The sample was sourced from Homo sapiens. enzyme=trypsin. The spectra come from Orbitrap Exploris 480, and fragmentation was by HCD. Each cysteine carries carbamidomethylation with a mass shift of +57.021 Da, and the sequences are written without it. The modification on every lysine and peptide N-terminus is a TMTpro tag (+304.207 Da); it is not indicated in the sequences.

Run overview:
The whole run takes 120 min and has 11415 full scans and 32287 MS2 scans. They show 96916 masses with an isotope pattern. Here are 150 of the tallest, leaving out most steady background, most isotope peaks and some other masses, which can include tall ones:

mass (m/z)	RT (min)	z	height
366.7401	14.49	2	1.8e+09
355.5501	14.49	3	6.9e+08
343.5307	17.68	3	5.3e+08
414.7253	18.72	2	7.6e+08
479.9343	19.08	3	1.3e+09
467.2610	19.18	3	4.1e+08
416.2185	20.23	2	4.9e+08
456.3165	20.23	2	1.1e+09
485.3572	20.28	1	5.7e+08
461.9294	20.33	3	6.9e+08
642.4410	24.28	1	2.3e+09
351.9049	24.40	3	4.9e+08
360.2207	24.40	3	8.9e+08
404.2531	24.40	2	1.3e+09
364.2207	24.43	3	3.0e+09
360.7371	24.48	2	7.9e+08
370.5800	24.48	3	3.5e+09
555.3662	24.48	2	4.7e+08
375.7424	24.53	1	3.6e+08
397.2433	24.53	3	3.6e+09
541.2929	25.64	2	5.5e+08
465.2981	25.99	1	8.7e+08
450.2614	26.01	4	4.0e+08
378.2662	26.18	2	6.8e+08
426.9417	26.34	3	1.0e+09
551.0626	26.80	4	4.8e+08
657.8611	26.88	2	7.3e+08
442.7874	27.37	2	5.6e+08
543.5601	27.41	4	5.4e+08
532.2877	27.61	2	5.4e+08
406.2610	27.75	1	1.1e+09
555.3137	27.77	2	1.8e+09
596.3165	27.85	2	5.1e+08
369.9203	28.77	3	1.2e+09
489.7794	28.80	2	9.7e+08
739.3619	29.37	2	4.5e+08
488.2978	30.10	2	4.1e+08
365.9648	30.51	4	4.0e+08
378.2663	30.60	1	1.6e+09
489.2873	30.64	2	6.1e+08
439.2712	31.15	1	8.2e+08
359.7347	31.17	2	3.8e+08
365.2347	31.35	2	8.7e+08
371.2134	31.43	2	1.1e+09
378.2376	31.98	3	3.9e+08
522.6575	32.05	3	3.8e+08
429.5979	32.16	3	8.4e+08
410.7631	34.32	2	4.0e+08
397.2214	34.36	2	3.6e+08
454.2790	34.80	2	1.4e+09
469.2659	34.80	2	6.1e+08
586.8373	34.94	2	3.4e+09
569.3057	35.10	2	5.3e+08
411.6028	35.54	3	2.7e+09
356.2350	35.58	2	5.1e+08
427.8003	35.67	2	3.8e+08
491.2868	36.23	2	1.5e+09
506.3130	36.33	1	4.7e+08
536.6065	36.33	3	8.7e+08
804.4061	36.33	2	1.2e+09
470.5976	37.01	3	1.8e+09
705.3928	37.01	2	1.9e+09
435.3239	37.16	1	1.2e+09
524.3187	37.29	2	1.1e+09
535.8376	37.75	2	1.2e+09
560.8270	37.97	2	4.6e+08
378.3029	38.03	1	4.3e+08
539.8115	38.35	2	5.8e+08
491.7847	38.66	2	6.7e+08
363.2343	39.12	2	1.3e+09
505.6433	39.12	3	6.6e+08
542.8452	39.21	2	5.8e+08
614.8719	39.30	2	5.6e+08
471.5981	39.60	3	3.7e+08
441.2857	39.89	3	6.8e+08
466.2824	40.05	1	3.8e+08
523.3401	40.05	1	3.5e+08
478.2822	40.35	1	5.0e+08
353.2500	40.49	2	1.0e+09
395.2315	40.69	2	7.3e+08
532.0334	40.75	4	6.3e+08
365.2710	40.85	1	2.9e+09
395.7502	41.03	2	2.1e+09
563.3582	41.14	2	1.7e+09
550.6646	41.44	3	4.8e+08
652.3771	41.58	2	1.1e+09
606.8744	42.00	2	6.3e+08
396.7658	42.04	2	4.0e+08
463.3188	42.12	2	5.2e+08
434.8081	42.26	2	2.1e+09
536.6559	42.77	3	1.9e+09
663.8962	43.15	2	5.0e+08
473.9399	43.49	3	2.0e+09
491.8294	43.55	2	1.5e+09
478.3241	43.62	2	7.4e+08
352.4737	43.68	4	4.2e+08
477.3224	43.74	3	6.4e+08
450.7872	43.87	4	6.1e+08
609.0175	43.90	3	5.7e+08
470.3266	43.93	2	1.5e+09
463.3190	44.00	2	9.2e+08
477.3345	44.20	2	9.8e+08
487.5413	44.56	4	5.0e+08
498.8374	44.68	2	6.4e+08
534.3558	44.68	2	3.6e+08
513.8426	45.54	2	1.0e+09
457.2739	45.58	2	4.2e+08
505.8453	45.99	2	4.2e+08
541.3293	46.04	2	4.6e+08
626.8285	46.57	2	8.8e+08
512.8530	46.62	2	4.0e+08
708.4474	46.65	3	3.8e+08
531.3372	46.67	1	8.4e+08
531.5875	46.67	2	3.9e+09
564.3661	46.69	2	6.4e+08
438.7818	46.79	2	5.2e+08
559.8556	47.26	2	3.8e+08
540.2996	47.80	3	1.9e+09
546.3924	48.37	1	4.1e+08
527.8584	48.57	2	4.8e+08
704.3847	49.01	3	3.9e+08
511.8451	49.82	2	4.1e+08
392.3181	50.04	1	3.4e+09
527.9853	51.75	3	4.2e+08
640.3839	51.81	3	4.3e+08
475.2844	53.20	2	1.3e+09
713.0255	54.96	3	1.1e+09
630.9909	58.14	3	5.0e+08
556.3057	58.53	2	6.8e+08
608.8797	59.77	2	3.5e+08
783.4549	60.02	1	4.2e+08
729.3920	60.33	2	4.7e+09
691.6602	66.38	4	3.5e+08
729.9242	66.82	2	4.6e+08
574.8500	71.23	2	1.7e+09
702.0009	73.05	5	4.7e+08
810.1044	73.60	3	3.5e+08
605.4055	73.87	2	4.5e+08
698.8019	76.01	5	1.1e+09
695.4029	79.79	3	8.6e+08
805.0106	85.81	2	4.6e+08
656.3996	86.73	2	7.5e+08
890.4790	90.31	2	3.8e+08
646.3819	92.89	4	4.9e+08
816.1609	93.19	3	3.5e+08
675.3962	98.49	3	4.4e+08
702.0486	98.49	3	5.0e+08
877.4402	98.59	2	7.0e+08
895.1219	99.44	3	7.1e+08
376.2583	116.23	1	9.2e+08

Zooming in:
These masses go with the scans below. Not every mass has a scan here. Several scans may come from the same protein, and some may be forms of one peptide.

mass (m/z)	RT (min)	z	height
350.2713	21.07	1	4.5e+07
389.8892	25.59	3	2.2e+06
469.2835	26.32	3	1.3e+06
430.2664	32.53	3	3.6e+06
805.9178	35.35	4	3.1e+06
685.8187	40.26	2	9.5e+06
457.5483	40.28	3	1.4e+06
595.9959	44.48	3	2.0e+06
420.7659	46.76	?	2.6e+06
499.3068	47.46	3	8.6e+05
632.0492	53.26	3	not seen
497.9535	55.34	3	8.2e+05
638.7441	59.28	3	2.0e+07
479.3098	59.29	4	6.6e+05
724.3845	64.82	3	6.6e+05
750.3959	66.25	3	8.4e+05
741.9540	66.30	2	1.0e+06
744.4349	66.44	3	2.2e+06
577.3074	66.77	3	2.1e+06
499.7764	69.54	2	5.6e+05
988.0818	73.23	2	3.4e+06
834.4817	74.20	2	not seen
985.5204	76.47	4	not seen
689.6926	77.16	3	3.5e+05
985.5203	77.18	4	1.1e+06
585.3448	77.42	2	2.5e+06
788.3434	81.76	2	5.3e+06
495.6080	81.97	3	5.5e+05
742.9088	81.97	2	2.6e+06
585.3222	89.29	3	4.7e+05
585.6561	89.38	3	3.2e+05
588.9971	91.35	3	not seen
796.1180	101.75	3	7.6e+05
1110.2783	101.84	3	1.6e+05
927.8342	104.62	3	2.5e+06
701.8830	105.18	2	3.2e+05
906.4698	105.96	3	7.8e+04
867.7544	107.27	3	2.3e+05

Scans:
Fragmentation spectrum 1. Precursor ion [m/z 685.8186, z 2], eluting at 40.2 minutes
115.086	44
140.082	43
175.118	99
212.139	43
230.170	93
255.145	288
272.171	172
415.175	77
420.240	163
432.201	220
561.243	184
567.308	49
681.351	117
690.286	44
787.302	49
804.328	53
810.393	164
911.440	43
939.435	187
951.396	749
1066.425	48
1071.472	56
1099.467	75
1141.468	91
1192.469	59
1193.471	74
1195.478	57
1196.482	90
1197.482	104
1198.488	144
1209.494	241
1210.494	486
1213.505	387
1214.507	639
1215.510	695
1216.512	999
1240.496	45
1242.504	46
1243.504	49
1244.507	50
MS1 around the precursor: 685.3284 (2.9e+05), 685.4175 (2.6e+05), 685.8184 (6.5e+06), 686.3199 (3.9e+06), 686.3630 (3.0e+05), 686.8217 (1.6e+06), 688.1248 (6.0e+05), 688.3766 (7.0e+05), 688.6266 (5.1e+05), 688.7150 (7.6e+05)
Assignment: DFNEECPR [0.99]
Source protein: Scaffold protein ILK (ILK, Q13418)
Annotated peaks: y1 at 175.118 | y2-NH3 at 255.145 | y2 at 272.171 | y3-NH3 at 415.175 | b1 at 420.240 | y3 at 432.201 | y4 at 561.243 | b2 at 567.308 | b3 at 681.351 | y5 at 690.286 | y6-NH3 at 787.302 | y6 at 804.328 | b4 at 810.393 | a5 at 911.440 | b5 at 939.435 | y7 at 951.396 | a6 at 1071.472 | b6 at 1099.467

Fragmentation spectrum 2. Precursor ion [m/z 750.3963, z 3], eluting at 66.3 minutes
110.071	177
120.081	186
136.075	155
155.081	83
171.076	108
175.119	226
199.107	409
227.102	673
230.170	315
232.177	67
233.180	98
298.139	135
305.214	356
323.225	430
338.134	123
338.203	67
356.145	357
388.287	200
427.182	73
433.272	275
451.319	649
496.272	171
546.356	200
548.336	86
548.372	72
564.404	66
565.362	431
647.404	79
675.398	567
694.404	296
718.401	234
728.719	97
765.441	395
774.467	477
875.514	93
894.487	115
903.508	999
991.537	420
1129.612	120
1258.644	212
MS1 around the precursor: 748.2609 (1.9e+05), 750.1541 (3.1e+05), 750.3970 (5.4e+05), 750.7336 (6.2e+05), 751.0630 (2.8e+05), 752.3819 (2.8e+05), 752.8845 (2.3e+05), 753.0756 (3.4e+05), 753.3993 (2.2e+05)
Assignment: QLEVEPEEPEAENK [0.99]
Source protein: Lon protease homolog, mitochondrial (LONP1, P36776)
Annotated peaks: internal EP-CO at 199.107 | internal EP at 227.102 | internal PEA at 298.139 | cleaved tag at 305.214 | internal EPE-H2O at 338.134 | internal EPE at 356.145 | internal EPEA at 427.182 | b1 at 433.272 | y1 at 451.319 | y6++ at 496.272 | b2 at 546.356 | y2-NH3 at 548.336 | y2 at 565.362 | a3 at 647.404 | b3 at 675.398 | y3 at 694.404 | y4 at 765.441 | b4 at 774.467 | a5 at 875.514 | y5 at 894.487 | b5 at 903.508 | y6 at 991.537 | b7 at 1129.612 | b8 at 1258.644

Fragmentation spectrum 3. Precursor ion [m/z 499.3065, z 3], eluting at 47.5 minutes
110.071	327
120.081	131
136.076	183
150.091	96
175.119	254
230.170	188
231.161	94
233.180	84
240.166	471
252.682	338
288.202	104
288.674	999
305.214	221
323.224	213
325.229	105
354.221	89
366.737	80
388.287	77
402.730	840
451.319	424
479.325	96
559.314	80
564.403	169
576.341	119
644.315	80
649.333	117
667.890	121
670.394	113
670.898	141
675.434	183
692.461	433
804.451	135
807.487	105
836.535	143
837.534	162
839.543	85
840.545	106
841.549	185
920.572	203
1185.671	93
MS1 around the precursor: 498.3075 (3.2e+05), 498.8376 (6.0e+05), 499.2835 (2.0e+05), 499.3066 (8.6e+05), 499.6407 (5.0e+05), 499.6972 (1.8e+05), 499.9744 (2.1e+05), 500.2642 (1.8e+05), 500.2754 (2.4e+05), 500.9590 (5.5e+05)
Assignment: RN(deam)IN(deam)QIK [0.99]
Source protein: Carboxypeptidase B2 (CPB2, Q96IY4)
Annotated peaks: b1++ at 231.161 | b2++ at 288.674 | cleaved tag at 305.214 | b4++ at 402.730 | y1 at 451.319 | b2-NH3 at 559.314 | y2 at 564.403 | b2 at 576.341 | y3-NH3 at 675.434 | y3 at 692.461 | b4 at 804.451 | y4 at 807.487 | y5 at 920.572

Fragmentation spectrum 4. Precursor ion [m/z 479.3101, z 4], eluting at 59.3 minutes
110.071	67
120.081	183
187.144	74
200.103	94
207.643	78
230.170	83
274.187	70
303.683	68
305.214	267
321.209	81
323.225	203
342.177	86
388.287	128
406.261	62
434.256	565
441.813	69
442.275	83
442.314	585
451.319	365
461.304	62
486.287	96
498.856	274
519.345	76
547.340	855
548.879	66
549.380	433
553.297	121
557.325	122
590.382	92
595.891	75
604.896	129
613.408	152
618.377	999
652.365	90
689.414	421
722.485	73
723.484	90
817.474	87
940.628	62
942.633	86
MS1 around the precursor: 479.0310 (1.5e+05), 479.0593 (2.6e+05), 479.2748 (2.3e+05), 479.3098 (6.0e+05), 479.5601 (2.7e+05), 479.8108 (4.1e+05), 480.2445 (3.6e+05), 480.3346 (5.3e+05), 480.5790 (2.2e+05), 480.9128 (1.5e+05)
Assignment: ELAAQTIKK [0.99]
Source protein: Inter-alpha-trypsin inhibitor heavy chain H1 (ITIH1, P19827)
Annotated peaks: internal AQ at 200.103 | cleaved tag at 305.214 | a1 at 406.261 | b1 at 434.256 | y2++ at 442.314 | y1 at 451.319 | y3++ at 498.856 | a2 at 519.345 | b2 at 547.340 | y4++ at 549.380 | a3 at 590.382 | y5-NH3++ at 604.896 | y5++ at 613.408 | b3 at 618.377 | b4 at 689.414 | b5 at 817.474

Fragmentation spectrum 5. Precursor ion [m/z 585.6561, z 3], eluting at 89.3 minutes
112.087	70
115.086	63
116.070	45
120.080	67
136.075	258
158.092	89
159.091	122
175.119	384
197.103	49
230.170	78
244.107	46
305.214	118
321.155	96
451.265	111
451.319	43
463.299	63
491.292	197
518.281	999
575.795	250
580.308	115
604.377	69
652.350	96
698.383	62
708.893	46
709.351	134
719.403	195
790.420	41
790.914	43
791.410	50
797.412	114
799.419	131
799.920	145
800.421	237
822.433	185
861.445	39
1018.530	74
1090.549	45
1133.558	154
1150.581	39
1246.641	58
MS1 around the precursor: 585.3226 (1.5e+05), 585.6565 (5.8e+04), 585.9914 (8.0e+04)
Assignment: WIDGRLEELYR isolated at M+1 [0.99]
Source protein: Protein phosphatase 1 regulatory subunit 14A (PPP1R14A, Q96A00)
Annotated peaks: imm. R-NH3 at 112.087 | imm. Y at 136.075 | y1-NH3 at 158.092 | imm. W at 159.091 | y1 at 175.119 | cleaved tag at 305.214 | y2-NH3 at 321.155 | y3 at 451.265 | a1 at 463.299 | b1 at 491.292 | y8++ at 518.281 | y9++ at 575.795 | y4 at 580.308 | b2 at 604.377 | b8++ at 652.350 | b9++ at 708.893 | y5 at 709.351 | b3 at 719.403 | b10++ at 790.420 | y6 at 822.433 | y8-NH3 at 1018.530 | y9-NH3 at 1133.558 | y9 at 1150.581 | y10-NH3 at 1246.641

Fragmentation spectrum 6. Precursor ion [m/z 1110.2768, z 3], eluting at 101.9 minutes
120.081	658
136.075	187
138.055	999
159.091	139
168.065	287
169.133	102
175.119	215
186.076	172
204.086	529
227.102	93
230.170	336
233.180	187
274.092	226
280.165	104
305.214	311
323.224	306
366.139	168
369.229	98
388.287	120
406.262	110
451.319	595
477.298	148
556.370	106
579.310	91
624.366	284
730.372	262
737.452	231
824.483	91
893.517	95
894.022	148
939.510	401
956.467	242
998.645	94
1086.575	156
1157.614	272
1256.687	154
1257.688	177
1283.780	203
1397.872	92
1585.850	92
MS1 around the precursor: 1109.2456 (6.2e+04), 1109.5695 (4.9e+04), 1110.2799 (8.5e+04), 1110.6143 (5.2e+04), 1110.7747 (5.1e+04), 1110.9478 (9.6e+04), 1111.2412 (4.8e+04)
Assignment: TAFISDFAVTADGNAFIGDIKDK [0.99]
Source protein: Inter-alpha-trypsin inhibitor heavy chain H1 (ITIH1, P19827)
Annotated peaks: imm. F at 120.081 | cleaved tag at 305.214 | b1 at 406.262 | y1 at 451.319 | b2 at 477.298 | y4++ at 556.370 | b3 at 624.366 | b4 at 737.452 | b5 at 824.483 | y11++ at 893.517 | y11++ isotope at 894.022 | b6 at 939.510 | y3 at 998.645 | b7 at 1086.575 | b8 at 1157.614 | b9 at 1256.687 | b9 isotope at 1257.688 | y6 at 1283.780

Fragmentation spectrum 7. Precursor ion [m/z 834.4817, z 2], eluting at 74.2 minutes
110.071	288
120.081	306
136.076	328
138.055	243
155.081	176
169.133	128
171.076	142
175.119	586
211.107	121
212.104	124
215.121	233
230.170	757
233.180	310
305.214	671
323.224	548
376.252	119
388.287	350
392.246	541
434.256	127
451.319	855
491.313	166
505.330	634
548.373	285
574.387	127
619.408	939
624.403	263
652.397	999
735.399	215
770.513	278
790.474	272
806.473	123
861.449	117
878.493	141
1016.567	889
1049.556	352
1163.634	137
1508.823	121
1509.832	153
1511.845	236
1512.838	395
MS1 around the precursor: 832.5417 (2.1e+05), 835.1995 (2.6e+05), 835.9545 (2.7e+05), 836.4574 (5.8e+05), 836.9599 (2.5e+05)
Assignment: SLFPEGNPAK [0.99]
Source protein: Unconventional myosin-Ib (MYO1B, O43795)
Annotated peaks: imm. F at 120.081 | internal NP at 212.104 | cleaved tag at 305.214 | b1 at 392.246 | y1 at 451.319 | b2 at 505.330 | y3 at 619.408 | a3 at 624.403 | b3 at 652.397 | y5 at 790.474 | b5 at 878.493 | y7 at 1016.567 | b7 at 1049.556 | y8 at 1163.634

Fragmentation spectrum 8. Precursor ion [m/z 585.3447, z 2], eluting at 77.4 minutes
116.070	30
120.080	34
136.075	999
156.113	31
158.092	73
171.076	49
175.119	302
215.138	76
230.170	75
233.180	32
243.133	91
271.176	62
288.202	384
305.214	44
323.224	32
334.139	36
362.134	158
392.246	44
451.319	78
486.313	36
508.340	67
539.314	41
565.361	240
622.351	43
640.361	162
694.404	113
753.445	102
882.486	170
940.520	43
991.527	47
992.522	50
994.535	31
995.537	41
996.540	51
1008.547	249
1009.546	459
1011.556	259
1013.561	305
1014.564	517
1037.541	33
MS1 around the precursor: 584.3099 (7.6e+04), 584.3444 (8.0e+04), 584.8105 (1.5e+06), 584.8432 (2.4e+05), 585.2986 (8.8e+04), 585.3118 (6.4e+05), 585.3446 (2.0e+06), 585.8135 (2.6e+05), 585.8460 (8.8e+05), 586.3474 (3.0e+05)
Assignment: SFTIELR [0.99]
Source protein: Carboxypeptidase B2 (CPB2, Q96IY4)
Annotated peaks: imm. F at 120.080 | y1-NH3 at 158.092 | y1 at 175.119 | y2-NH3 at 271.176 | y2 at 288.202 | cleaved tag at 305.214 | b1 at 392.246 | b2 at 539.314 | b3-H2O at 622.351 | b3 at 640.361 | b4 at 753.445 | b5 at 882.486

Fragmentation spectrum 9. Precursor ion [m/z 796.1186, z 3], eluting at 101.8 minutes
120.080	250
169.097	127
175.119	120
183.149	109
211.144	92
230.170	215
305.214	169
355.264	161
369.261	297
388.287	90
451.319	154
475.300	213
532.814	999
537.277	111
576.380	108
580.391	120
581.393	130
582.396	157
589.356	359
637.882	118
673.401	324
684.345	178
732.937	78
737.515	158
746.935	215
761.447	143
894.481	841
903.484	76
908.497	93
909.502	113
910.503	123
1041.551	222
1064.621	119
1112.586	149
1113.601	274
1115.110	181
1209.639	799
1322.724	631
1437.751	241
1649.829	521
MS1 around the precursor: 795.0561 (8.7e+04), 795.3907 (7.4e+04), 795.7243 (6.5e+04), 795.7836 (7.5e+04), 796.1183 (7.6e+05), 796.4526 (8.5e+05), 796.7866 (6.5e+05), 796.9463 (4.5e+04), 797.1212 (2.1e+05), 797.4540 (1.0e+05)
Assignment: KPDDLPAFPLFSAFGR [0.99]
Source protein: Choline transporter-like protein 2 (SLC44A2, Q8IWA5)
Annotated peaks: imm. F at 120.080 | internal PA at 169.097 | y1 at 175.119 | internal LP-CO at 183.149 | internal LP at 211.144 | cleaved tag at 305.214 | b1++ at 369.261 | b3++ at 475.300 | b4++ at 532.814 | y5 at 537.277 | b5++ at 589.356 | b6++ at 637.882 | b7++ at 673.401 | y6 at 684.345 | b1 at 737.515 | b8++ at 746.935 | y8 at 894.481 | y9 at 1041.551 | b4 at 1064.621 | y10 at 1112.586 | y11 at 1209.639 | y12 at 1322.724 | y13 at 1437.751 | y15 at 1649.829

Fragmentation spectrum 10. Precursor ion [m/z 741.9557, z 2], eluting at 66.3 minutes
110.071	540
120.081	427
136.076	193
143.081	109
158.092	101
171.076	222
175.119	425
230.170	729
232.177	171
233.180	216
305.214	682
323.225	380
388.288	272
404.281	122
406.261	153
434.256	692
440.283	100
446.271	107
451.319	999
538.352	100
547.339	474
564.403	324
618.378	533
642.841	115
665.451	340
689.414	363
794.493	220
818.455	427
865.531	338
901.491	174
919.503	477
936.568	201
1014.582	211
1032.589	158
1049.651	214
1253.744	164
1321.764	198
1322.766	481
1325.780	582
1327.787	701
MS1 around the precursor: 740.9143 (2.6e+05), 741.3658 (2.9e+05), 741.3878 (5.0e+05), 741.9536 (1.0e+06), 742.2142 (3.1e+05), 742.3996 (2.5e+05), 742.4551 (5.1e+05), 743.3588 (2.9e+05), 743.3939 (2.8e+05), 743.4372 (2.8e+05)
Relative to scan 4, this peptide measures about 431.31 Da lighter. Recurring here: that scan's b1, b2, b3, b4 and y1.
Assignment: ELAAQ(deam)TIK [0.99]
Source protein: Inter-alpha-trypsin inhibitor heavy chain H1 (ITIH1, P19827)
Annotated peaks: internal AA at 143.081 | cleaved tag at 305.214 | a1 at 406.261 | b1 at 434.256 | y1 at 451.319 | b2 at 547.339 | y2 at 564.403 | b3 at 618.378 | y3 at 665.451 | b4 at 689.414 | y4 at 794.493 | b5 at 818.455 | y5 at 865.531 | b6-H2O at 901.491 | b6 at 919.503 | y6 at 936.568 | b7-H2O at 1014.582 | b7 at 1032.589 | y7 at 1049.651

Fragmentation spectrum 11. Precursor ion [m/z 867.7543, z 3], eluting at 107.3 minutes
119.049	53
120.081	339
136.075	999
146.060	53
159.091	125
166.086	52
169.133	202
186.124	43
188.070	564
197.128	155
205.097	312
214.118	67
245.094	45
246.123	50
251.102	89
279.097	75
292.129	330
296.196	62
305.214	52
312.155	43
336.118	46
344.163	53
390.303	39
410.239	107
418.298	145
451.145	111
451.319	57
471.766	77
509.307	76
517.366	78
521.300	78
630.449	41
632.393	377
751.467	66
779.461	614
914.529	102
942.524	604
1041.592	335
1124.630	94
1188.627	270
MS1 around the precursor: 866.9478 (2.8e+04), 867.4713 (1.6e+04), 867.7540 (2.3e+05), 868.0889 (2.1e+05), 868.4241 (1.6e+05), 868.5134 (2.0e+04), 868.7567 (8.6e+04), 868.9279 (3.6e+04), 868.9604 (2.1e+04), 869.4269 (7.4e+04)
Assignment: LVDFYVM(ox)PVVNVDGYDYSW [0.99]
Source protein: Carboxypeptidase B2 (CPB2, Q96IY4)
Annotated peaks: imm. F at 120.081 | imm. Y at 136.075 | imm. W at 159.091 | internal PV-CO at 169.133 | internal VN-CO at 186.124 | internal PV at 197.128 | y1 at 205.097 | internal VN at 214.118 | internal M(ox)P at 245.094 | internal YS at 251.102 | internal YD at 279.097 | y2 at 292.129 | internal PVV at 296.196 | cleaved tag at 305.214 | internal DGY at 336.118 | internal VM(ox)P at 344.163 | a1 at 390.303 | internal PVVN at 410.239 | b1 at 418.298 | internal DGYD at 451.145 | internal PVVNV at 509.307 | b2 at 517.366 | b3 at 632.393 | a4 at 751.467 | b4 at 779.461 | a5 at 914.529 | b5 at 942.524 | b6 at 1041.592 | b7-CH4SO at 1124.630 | b7 at 1188.627

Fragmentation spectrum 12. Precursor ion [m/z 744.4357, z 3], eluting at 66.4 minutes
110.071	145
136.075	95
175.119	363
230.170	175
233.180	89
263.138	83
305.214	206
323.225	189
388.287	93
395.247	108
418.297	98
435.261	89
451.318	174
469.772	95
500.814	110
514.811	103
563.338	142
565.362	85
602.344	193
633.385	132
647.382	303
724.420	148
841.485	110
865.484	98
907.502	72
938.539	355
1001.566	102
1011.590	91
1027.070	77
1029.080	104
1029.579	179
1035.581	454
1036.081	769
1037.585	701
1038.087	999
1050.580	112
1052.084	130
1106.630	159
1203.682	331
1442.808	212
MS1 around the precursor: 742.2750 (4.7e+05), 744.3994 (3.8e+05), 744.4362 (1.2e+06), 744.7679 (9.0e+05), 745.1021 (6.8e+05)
Assignment: LQSRPAAPPAPGPGQLTLR [0.99]
Source protein: Synaptic vesicle membrane protein VAT-1 homolog (VAT1, Q99536)
Annotated peaks: y1 at 175.119 | cleaved tag at 305.214 | b4++ at 395.247 | b1 at 418.297 | b5-NH3++ at 435.261 | y9++ at 469.772 | b7++ at 514.811 | b8++ at 563.338 | y12++ at 602.344 | b3 at 633.385 | b10++ at 647.382 | b12++ at 724.420 | y8 at 841.485 | b15++ at 865.484 | y18++ at 907.502 | y9 at 938.539 | b7-NH3 at 1011.590 | y11 at 1106.630 | y12 at 1203.682 | y15 at 1442.808

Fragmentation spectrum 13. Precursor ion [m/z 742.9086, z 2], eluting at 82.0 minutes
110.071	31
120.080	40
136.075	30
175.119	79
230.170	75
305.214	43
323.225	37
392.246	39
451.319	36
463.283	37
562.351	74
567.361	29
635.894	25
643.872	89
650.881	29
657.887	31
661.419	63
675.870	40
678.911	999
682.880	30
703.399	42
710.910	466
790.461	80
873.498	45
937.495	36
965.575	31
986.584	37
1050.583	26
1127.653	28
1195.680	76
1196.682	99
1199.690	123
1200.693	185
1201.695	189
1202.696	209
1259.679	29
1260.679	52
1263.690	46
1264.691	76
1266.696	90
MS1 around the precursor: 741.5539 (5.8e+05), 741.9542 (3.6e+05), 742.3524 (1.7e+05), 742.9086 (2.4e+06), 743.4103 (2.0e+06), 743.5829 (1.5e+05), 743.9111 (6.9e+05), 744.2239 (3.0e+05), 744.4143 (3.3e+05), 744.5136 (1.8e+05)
Assignment: SAVVEM(ox)LIM(ox)R [0.90]
Source protein: Scaffold protein ILK (ILK, Q13418)
Annotated peaks: y1 at 175.119 | cleaved tag at 305.214 | b1 at 392.246 | b2 at 463.283 | b3 at 562.351 | b4 at 661.419 | precursor-CH4SO++ at 710.910 | b5 at 790.461 | b6-CH4SO at 873.498 | b6 at 937.495 | b7-CH4SO at 986.584 | b7 at 1050.583

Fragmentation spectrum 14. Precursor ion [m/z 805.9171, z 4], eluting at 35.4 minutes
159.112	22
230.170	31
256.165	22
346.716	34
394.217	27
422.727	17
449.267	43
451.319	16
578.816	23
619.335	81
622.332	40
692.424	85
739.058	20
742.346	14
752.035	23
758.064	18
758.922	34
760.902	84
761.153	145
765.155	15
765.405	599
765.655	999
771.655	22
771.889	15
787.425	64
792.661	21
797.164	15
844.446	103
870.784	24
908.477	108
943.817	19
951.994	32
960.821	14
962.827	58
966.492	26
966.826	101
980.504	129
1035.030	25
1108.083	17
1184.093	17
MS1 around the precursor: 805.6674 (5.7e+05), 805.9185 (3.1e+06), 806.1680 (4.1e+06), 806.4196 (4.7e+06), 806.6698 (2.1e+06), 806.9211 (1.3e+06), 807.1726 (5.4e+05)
Assignment: GEAGPAGPTGPAGECSVPPRSAFSAKR isolated at M+1 [0.60]
Source protein: Complement C1q tumor necrosis factor-related protein 5 (C1QTNF5, Q9BXJ0), if the peptide is right
Annotated peaks: b4 at 619.335 | b6 at 787.425 | b7 at 844.446

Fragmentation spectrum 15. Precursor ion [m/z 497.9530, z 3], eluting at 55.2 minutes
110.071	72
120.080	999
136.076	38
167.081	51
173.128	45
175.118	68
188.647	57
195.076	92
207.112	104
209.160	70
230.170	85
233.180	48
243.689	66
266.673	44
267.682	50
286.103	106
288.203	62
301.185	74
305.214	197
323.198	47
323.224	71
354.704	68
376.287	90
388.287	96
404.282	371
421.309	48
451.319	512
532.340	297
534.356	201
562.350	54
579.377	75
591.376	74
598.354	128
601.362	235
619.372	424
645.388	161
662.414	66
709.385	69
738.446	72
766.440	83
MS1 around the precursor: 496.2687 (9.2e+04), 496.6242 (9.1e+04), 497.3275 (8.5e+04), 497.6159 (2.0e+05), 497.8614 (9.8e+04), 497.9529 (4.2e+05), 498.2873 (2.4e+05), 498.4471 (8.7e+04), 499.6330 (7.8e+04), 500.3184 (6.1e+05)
Assignment: VQSFQM(ox)K [0.99]
Source protein: Vacuolar protein sorting-associated protein 35 (VPS35, Q96QK1)
Annotated peaks: imm. F at 120.080 | cleaved tag at 305.214 | a1 at 376.287 | b1 at 404.282 | y1 at 451.319 | b2 at 532.340 | y2-CH4SO at 534.356 | a3 at 591.376 | y2 at 598.354 | b3-H2O at 601.362 | b3 at 619.372 | y3-CH4SO at 662.414 | y3-NH3 at 709.385 | a4 at 738.446 | b4 at 766.440

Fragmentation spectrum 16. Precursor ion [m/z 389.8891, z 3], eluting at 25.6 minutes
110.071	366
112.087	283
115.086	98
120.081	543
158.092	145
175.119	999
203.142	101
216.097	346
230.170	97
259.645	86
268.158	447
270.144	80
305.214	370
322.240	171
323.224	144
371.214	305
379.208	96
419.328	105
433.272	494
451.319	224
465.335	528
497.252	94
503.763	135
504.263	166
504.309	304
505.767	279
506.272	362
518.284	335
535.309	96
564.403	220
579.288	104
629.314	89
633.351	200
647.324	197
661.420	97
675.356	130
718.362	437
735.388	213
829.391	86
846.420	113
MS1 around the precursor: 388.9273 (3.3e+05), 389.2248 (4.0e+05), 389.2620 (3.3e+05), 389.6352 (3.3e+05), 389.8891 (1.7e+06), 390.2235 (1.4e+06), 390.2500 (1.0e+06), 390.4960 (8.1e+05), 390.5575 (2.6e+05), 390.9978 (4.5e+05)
Assignment: QAEFGRR [0.95]
Source protein: S-adenosylhomocysteine hydrolase-like protein 1 (AHCYL1, O43865) (or a close relative)
Annotated peaks: imm. R-NH3 at 112.087 | imm. F at 120.081 | y1-NH3 at 158.092 | y1 at 175.119 | y4-NH3++ at 259.645 | y4++ at 268.158 | cleaved tag at 305.214 | y3-NH3 at 371.214 | b1 at 433.272 | b2 at 504.309 | y4-NH3 at 518.284 | y4 at 535.309 | b3 at 633.351 | y5-NH3 at 647.324 | y6-NH3 at 718.362 | y6 at 735.388

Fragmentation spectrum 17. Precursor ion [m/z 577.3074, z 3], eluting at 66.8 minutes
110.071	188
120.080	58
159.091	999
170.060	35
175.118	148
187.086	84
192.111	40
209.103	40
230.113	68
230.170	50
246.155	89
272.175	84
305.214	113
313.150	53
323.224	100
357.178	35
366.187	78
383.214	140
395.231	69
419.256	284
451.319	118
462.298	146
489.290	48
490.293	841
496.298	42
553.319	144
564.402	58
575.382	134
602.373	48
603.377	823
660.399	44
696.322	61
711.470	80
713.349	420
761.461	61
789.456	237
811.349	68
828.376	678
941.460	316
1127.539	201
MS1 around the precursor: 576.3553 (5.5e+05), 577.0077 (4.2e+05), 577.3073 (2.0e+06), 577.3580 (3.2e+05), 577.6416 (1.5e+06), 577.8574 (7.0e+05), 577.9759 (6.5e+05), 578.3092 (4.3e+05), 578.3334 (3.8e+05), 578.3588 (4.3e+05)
Assignment: NAIWIDCGIHAR [0.99]
Source protein: Carboxypeptidase B2 (CPB2, Q96IY4)
Annotated peaks: imm. H at 110.071 | imm. W at 159.091 | y1 at 175.118 | y3++ at 192.111 | internal HA at 209.103 | y2 at 246.155 | cleaved tag at 305.214 | y6++ at 357.178 | y3-NH3 at 366.187 | y3 at 383.214 | b1 at 419.256 | a2 at 462.298 | b2 at 490.293 | y4 at 496.298 | y5 at 553.319 | a3 at 575.382 | b3 at 603.377 | y6-NH3 at 696.322 | y6 at 713.349 | a4 at 761.461 | b4 at 789.456 | y7-NH3 at 811.349 | y7 at 828.376 | y8 at 941.460 | y9 at 1127.539

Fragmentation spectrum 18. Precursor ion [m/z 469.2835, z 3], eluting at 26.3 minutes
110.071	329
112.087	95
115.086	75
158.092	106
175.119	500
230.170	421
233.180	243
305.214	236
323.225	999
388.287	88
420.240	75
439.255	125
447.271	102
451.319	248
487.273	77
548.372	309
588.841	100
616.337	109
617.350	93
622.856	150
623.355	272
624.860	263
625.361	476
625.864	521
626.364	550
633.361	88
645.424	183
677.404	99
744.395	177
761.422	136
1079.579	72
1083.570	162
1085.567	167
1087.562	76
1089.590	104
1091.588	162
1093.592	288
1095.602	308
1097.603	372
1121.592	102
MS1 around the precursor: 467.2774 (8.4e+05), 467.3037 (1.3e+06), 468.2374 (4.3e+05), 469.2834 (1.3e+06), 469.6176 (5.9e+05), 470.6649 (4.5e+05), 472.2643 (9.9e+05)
Assignment: DRGQPPK [0.90]
Source protein: Protocadherin-7 (PCDH7, O60245)
Annotated peaks: imm. R-NH3 at 112.087 | cleaved tag at 305.214 | b1 at 420.240 | y1 at 451.319 | y2 at 548.372 | b3-NH3 at 616.337 | b3 at 633.361 | y3 at 645.424 | b4-NH3 at 744.395 | b4 at 761.422

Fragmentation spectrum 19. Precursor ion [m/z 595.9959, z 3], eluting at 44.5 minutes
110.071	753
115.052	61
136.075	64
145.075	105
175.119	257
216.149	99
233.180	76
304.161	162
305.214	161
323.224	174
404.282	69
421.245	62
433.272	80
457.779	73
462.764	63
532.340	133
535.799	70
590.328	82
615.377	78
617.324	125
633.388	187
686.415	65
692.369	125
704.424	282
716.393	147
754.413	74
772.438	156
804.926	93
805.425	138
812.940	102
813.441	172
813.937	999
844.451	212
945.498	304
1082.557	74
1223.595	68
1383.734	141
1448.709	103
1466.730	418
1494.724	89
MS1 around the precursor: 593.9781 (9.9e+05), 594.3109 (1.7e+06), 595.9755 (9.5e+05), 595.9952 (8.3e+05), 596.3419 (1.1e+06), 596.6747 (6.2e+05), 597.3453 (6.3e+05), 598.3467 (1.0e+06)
Assignment: AGVTAHTQVLAEER [0.99]
Source protein: Semaphorin-3B (SEMA3B, Q13214)
Annotated peaks: imm. H at 110.071 | y1 at 175.119 | y2 at 304.161 | cleaved tag at 305.214 | b6++ at 421.245 | b2 at 433.272 | b7-H2O++ at 462.764 | b3 at 532.340 | b8++ at 535.799 | b4-H2O at 615.377 | y5 at 617.324 | b4 at 633.388 | b5-H2O at 686.415 | b5 at 704.424 | y6 at 716.393 | y7 at 844.451 | y8 at 945.498 | y9 at 1082.557

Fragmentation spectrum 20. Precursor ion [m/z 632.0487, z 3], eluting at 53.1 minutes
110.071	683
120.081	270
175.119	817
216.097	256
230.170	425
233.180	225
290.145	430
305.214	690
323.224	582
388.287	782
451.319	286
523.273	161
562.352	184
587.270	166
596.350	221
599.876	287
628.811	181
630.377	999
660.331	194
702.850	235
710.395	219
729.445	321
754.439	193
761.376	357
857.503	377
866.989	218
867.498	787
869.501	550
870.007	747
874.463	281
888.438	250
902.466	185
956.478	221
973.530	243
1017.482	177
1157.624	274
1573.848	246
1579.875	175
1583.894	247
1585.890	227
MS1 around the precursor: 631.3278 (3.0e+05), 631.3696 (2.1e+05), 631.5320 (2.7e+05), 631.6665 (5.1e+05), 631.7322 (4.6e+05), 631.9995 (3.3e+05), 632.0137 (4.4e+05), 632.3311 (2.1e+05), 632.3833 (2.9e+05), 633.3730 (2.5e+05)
Assignment: KAAISGENAGLVR [0.90]
Source protein: Inter-alpha-trypsin inhibitor heavy chain H1 (ITIH1, P19827)
Annotated peaks: y1 at 175.119 | cleaved tag at 305.214 | b10++ at 754.439 | y9 at 902.466 | y12 at 1157.624

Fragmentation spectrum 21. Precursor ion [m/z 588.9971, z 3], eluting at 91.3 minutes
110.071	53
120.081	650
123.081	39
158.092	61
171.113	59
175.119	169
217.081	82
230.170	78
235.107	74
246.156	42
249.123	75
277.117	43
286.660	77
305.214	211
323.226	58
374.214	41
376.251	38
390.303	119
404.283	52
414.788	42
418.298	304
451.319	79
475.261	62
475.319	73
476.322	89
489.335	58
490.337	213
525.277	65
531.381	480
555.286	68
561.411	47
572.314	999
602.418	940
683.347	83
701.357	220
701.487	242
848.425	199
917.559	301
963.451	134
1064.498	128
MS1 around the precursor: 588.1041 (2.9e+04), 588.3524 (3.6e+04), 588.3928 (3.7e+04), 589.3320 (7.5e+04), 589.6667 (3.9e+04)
Assignment: ILAVTDFEPTQAR [0.99]
Source protein: Endoplasmic reticulum aminopeptidase 2 (ERAP2, Q6P179)
Annotated peaks: imm. F at 120.081 | y1-NH3 at 158.092 | internal AV at 171.113 | y1 at 175.119 | internal TD at 217.081 | y2 at 246.156 | internal FE-CO at 249.123 | internal FE at 277.117 | y5++ at 286.660 | cleaved tag at 305.214 | y3 at 374.214 | a1 at 390.303 | b1 at 418.298 | y4 at 475.261 | b2 at 531.381 | y5-NH3 at 555.286 | y5 at 572.314 | b3 at 602.418 | y6-H2O at 683.347 | y6 at 701.357 | b4 at 701.487 | y7 at 848.425 | b6 at 917.559 | y8 at 963.451 | y9 at 1064.498

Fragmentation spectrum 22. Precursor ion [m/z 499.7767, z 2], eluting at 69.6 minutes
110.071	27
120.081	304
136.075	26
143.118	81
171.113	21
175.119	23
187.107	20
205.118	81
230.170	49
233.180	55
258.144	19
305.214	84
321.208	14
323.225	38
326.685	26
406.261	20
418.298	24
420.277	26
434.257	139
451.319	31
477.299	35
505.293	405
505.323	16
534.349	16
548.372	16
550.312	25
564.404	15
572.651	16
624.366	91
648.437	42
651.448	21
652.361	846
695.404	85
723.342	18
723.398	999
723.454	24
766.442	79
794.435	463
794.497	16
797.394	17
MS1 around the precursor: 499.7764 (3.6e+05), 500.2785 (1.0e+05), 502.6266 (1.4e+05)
Assignment: EAFAAVS [0.95]
Source protein: Carboxypeptidase B2 (CPB2, Q96IY4) (or a close relative)
Annotated peaks: imm. F at 120.081 | internal AV-CO at 143.118 | internal AV at 171.113 | y2-H2O at 187.107 | y2 at 205.118 | y3-H2O at 258.144 | cleaved tag at 305.214 | a1 at 406.261 | b1 at 434.257 | a2 at 477.299 | b2 at 505.293 | a3 at 624.366 | b3 at 652.361 | a4 at 695.404 | b4 at 723.398 | a5 at 766.442 | b5 at 794.435

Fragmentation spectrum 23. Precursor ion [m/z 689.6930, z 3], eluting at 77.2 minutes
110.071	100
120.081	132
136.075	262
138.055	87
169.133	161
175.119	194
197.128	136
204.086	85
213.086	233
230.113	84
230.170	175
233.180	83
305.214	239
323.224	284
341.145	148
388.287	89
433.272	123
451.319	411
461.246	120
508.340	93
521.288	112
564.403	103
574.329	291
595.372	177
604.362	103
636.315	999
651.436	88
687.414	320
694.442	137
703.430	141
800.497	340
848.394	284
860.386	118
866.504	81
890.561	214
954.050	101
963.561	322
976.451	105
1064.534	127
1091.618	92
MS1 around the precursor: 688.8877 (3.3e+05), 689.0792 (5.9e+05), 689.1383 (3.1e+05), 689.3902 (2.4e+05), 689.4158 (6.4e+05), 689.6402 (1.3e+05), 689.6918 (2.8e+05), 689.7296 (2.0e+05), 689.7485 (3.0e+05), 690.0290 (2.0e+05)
Assignment: SEDPDQQYLILNTAR [0.99]
Source protein: Vacuolar protein sorting-associated protein 35 (VPS35, Q96QK1)
Annotated peaks: imm. Y at 136.075 | y1 at 175.119 | internal DP at 213.086 | cleaved tag at 305.214 | internal PDQ at 341.145 | y4 at 461.246 | b2 at 521.288 | y5 at 574.329 | b3 at 636.315 | y6 at 687.414 | y7 at 800.497 | b5 at 848.394 | y8 at 963.561 | b6 at 976.451 | y9 at 1091.618

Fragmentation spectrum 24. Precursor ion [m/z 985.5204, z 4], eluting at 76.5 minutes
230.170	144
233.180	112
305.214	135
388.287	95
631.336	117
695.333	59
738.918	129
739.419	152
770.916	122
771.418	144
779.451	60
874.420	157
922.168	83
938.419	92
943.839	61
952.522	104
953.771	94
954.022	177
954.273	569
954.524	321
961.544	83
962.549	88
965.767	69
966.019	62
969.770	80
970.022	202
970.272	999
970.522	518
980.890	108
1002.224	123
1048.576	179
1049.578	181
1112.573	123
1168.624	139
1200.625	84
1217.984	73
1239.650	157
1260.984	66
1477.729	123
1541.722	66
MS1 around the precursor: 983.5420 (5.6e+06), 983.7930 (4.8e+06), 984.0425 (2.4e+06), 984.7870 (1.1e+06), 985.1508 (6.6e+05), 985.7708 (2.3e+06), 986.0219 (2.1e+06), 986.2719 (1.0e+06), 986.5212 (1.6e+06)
Assignment: GM(ox)ADQDGLKPTIDKPSEDSPPLEM(ox)LGPR [0.60]
Source protein: Inter-alpha-trypsin inhibitor heavy chain H1 (ITIH1, P19827), if the peptide is right
Annotated peaks: cleaved tag at 305.214 | b4-CH4SO at 631.336 | b4 at 695.333 | b9++ at 770.916 | b9++ isotope at 771.418 | b6-CH4SO at 874.420 | b6 at 938.419 | y9-CH4SO at 961.544 | y9-CH4SO isotope at 962.549 | y10-CH4SO at 1048.576 | y10-CH4SO isotope at 1049.578 | y10 at 1112.573

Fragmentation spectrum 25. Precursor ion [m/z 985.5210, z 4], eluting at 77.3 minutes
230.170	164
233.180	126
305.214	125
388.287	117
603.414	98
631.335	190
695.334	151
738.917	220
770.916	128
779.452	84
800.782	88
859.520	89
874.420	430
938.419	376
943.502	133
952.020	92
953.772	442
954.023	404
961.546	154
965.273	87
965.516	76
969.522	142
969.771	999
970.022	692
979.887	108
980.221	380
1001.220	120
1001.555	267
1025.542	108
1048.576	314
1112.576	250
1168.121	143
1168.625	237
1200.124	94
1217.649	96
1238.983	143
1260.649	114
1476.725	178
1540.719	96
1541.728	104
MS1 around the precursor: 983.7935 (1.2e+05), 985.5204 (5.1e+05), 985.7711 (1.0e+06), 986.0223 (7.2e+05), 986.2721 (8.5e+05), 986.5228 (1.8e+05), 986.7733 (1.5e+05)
Assignment: GM(ox)ADQDGLKPTIDKPSEDSPPLEM(ox)LGPR [0.60]
Source protein: Inter-alpha-trypsin inhibitor heavy chain H1 (ITIH1, P19827), if the peptide is right
Annotated peaks: cleaved tag at 305.214 | b4-CH4SO at 631.335 | b4 at 695.334 | b9++ at 770.916 | b6-CH4SO at 874.420 | b6 at 938.419 | y9-CH4SO at 961.546 | precursor-CH4SO++++ at 969.522 | y22+++ at 1001.220 | y22+++ isotope at 1001.555 | y9 at 1025.542 | y10-CH4SO at 1048.576 | y10 at 1112.576 | y19-CH4SO++ at 1168.121 | y19-CH4SO++ isotope at 1168.625 | y19++ at 1200.124 | y14-CH4SO at 1476.725 | y14 at 1540.719 | y14 isotope at 1541.728

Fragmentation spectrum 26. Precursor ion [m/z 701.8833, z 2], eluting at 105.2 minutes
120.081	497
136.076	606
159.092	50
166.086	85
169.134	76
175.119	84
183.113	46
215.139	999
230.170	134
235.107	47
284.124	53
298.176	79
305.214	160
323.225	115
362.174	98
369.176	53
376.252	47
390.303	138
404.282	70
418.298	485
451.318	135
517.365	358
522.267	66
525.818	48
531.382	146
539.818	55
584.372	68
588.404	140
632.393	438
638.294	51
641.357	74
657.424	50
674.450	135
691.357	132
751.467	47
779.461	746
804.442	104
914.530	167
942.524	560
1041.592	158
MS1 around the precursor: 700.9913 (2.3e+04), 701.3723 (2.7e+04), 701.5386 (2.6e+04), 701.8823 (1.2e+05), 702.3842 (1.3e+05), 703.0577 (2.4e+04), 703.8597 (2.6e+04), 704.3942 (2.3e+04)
Compared with scan 11, the neutral mass is about 1198.49 Da lighter. Shared peaks include scan 11's b1, b2, b3, b4, b5 and b6.
Assignment: LVDFYVM(ox)PV [0.99]
Source protein: Carboxypeptidase B2 (CPB2, Q96IY4)
Annotated peaks: imm. F at 120.081 | imm. Y at 136.076 | y2 at 215.139 | y3-CH4SO at 298.176 | cleaved tag at 305.214 | y3 at 362.174 | a1 at 390.303 | b1 at 418.298 | b2 at 517.365 | b3 at 632.393 | a4 at 751.467 | b4 at 779.461 | a5 at 914.530 | b5 at 942.524 | b6 at 1041.592

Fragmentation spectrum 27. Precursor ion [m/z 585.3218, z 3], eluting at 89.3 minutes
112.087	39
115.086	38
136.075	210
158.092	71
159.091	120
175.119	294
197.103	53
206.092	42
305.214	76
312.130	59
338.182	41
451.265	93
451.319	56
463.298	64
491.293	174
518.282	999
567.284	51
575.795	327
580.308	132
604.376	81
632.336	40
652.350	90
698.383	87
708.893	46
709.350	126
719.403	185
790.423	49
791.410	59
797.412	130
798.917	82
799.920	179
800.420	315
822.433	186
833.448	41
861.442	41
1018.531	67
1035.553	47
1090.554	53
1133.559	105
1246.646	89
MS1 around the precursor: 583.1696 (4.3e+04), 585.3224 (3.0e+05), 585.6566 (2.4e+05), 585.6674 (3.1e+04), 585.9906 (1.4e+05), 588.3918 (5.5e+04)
Assignment: WIDGRLEELYR [0.99]
Source protein: Protein phosphatase 1 regulatory subunit 14A (PPP1R14A, Q96A00)
Annotated peaks: imm. R-NH3 at 112.087 | imm. Y at 136.075 | y1-NH3 at 158.092 | imm. W at 159.091 | y1 at 175.119 | cleaved tag at 305.214 | y2 at 338.182 | y3 at 451.265 | a1 at 463.298 | b1 at 491.293 | y8++ at 518.282 | y9-NH3++ at 567.284 | y9++ at 575.795 | y4 at 580.308 | b2 at 604.376 | y10++ at 632.336 | b8++ at 652.350 | b9++ at 708.893 | y5 at 709.350 | b3 at 719.403 | b10++ at 790.423 | y6 at 822.433 | y8-NH3 at 1018.531 | y8 at 1035.553 | y9-NH3 at 1133.559 | y10-NH3 at 1246.646

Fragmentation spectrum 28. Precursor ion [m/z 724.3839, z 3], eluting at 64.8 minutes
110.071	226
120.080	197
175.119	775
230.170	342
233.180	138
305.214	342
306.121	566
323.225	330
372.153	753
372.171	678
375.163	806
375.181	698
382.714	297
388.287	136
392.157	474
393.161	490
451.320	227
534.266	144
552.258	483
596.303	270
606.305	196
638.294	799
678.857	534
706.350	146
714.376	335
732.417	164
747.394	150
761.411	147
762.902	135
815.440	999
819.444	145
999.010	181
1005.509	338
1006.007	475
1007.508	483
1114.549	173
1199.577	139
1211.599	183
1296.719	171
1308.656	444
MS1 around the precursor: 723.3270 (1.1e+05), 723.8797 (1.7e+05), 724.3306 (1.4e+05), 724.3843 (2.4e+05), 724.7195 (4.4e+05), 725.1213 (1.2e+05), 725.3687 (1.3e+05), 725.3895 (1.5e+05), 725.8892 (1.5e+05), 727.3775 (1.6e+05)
Assignment: SESRVPPPSDAPLPFDR [0.99]
Source protein: Complement C1q tumor necrosis factor-related protein 5 (C1QTNF5, Q9BXJ0)
Annotated peaks: imm. F at 120.080 | y1 at 175.119 | cleaved tag at 305.214 | b4++ at 382.714 | y4 at 534.266 | y11++ at 606.305 | b10++ at 678.857 | b11++ at 714.376 | b4-NH3 at 747.394 | b12++ at 762.902 | y7 at 815.440 | b13++ at 819.444 | b16++ at 999.010 | y10 at 1114.549 | y11 at 1211.599 | y12 at 1308.656

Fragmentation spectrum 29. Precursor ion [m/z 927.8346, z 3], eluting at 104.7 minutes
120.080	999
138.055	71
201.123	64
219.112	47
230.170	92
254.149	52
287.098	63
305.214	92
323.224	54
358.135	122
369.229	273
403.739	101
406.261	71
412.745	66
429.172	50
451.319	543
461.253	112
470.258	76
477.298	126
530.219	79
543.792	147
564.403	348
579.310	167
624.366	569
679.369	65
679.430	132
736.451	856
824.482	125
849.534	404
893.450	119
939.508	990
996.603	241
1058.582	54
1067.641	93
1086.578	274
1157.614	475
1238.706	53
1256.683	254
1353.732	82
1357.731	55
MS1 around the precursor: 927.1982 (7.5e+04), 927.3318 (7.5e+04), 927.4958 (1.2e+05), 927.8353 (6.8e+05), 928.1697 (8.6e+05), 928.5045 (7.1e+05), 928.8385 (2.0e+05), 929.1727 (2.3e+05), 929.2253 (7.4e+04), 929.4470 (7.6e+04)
Relative to scan 6, this peptide measures about 547.33 Da lighter. The peaks in common include that scan's b2, b3, b5, b6, b7, b8, b9 and y1. Shifted by that mass: that scan's y6 to 736.451 (y4 here).
Assignment: TAFISDFAVTADGNAFIGDIK [0.99]
Source protein: Inter-alpha-trypsin inhibitor heavy chain H1 (ITIH1, P19827)
Annotated peaks: imm. F at 120.080 | internal IS at 201.123 | internal AF at 219.112 | internal DGN at 287.098 | cleaved tag at 305.214 | internal ADGN at 358.135 | b1 at 406.261 | y1 at 451.319 | b2 at 477.298 | y2 at 564.403 | b3 at 624.366 | y3 at 679.430 | y4 at 736.451 | b5 at 824.482 | y5 at 849.534 | b6 at 939.508 | y6 at 996.603 | a7 at 1058.582 | y7 at 1067.641 | b7 at 1086.578 | b8 at 1157.614 | y9 at 1238.706 | b9 at 1256.683 | y10 at 1353.732 | b10 at 1357.731

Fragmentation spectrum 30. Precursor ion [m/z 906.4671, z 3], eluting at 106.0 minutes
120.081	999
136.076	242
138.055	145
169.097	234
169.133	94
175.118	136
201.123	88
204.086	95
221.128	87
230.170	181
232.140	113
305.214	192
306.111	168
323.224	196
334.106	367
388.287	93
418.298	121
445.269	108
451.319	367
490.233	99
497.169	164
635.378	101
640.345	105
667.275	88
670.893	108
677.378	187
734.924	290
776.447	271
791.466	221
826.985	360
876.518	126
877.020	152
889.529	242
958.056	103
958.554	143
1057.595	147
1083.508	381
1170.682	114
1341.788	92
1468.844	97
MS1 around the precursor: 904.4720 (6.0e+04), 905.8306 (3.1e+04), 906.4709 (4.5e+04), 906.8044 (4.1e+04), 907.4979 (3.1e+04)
Assignment: SGVEVLFNELEIPVEEYSFGR [0.90]
Source protein: Unconventional myosin-Ib (MYO1B, O43795)
Annotated peaks: imm. F at 120.081 | imm. Y at 136.076 | y1 at 175.118 | y2 at 232.140 | cleaved tag at 305.214 | b4 at 677.378 | b5 at 776.447 | b6 at 889.529 | y9 at 1083.508

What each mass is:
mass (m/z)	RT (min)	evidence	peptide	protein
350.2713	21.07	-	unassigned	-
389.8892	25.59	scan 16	QAEFGRR	AHCYL1 (or a close relative)
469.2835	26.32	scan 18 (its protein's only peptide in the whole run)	DRGQPPK	PCDH7 (rests on one peptide)
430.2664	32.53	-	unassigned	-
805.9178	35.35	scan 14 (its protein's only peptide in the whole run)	GEAGPAGPTGPAGECSVPPRSAFSAKR isolated at M+1 (uncertain)	C1QTNF5, if the peptide is right (rests on one peptide)
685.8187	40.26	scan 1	DFNEECPR	ILK
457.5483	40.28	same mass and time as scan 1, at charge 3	DFNEECPR	ILK
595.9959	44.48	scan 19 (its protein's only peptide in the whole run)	AGVTAHTQVLAEER	SEMA3B (rests on one peptide)
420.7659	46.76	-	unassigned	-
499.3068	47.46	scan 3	RN(deam)IN(deam)QIK	CPB2
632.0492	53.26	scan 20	KAAISGENAGLVR	ITIH1
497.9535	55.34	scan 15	VQSFQM(ox)K	VPS35
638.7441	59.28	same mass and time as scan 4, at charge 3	ELAAQTIKK	ITIH1
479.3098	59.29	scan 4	ELAAQTIKK	ITIH1
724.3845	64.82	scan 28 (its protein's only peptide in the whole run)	SESRVPPPSDAPLPFDR	C1QTNF5 (rests on one peptide)
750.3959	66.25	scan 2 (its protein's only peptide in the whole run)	QLEVEPEEPEAENK	LONP1 (rests on one peptide)
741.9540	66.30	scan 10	ELAAQ(deam)TIK	ITIH1
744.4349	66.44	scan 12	LQSRPAAPPAPGPGQLTLR	VAT1
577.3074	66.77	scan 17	NAIWIDCGIHAR	CPB2
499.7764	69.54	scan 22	EAFAAVS	CPB2 (or a close relative)
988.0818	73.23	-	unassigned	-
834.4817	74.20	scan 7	SLFPEGNPAK	MYO1B
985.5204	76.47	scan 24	GM(ox)ADQDGLKPTIDKPSEDSPPLEM(ox)LGPR (uncertain)	ITIH1, if the peptide is right
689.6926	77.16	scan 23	SEDPDQQYLILNTAR	VPS35
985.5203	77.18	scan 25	GM(ox)ADQDGLKPTIDKPSEDSPPLEM(ox)LGPR (uncertain)	ITIH1, if the peptide is right
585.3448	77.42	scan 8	SFTIELR	CPB2
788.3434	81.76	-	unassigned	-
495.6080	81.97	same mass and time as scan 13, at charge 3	SAVVEM(ox)LIM(ox)R	ILK
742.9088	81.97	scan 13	SAVVEM(ox)LIM(ox)R	ILK
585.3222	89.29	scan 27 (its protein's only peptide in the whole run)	WIDGRLEELYR	PPP1R14A (rests on one peptide)
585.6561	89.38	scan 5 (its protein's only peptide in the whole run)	WIDGRLEELYR isolated at M+1	PPP1R14A (rests on one peptide)
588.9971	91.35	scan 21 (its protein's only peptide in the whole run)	ILAVTDFEPTQAR	ERAP2 (rests on one peptide)
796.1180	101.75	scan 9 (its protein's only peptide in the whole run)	KPDDLPAFPLFSAFGR	SLC44A2 (rests on one peptide)
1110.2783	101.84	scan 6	TAFISDFAVTADGNAFIGDIKDK	ITIH1
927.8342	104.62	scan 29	TAFISDFAVTADGNAFIGDIK	ITIH1
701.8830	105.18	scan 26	LVDFYVM(ox)PV	CPB2
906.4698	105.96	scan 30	SGVEVLFNELEIPVEEYSFGR	MYO1B
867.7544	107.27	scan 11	LVDFYVM(ox)PVVNVDGYDYSW	CPB2

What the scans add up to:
- Scans 1 and 13: 2 peptides of Scaffold protein ILK (ILK, Q13418). These scans cover residues 47-56 and 234-241 of its 452 residues.
- Scans 3, 8, 11, 17, 22 and 26: 6 peptides of Carboxypeptidase B2 (CPB2, Q96IY4). These scans cover residues 172-183, 214-232, 298-304, 381-387 and 407-413 of its 423 residues. 1 of the peptides could also come from a close relative.
- Scans 4, 6, 10, 20 and 29: 5 peptides of Inter-alpha-trypsin inhibitor heavy chain H1 (ITIH1, P19827). These scans cover residues 94-116, 125-137 and 215-223 of its 911 residues. Scans 24 and 25 may belong here too.
- Scans 7 and 30: 2 peptides of Unconventional myosin-Ib (MYO1B, O43795). These scans cover residues 552-561 and 662-682 of its 1136 residues.
- Scans 15 and 23: 2 peptides of Vacuolar protein sorting-associated protein 35 (VPS35, Q96QK1). These scans cover residues 25-31 and 500-514 of its 796 residues.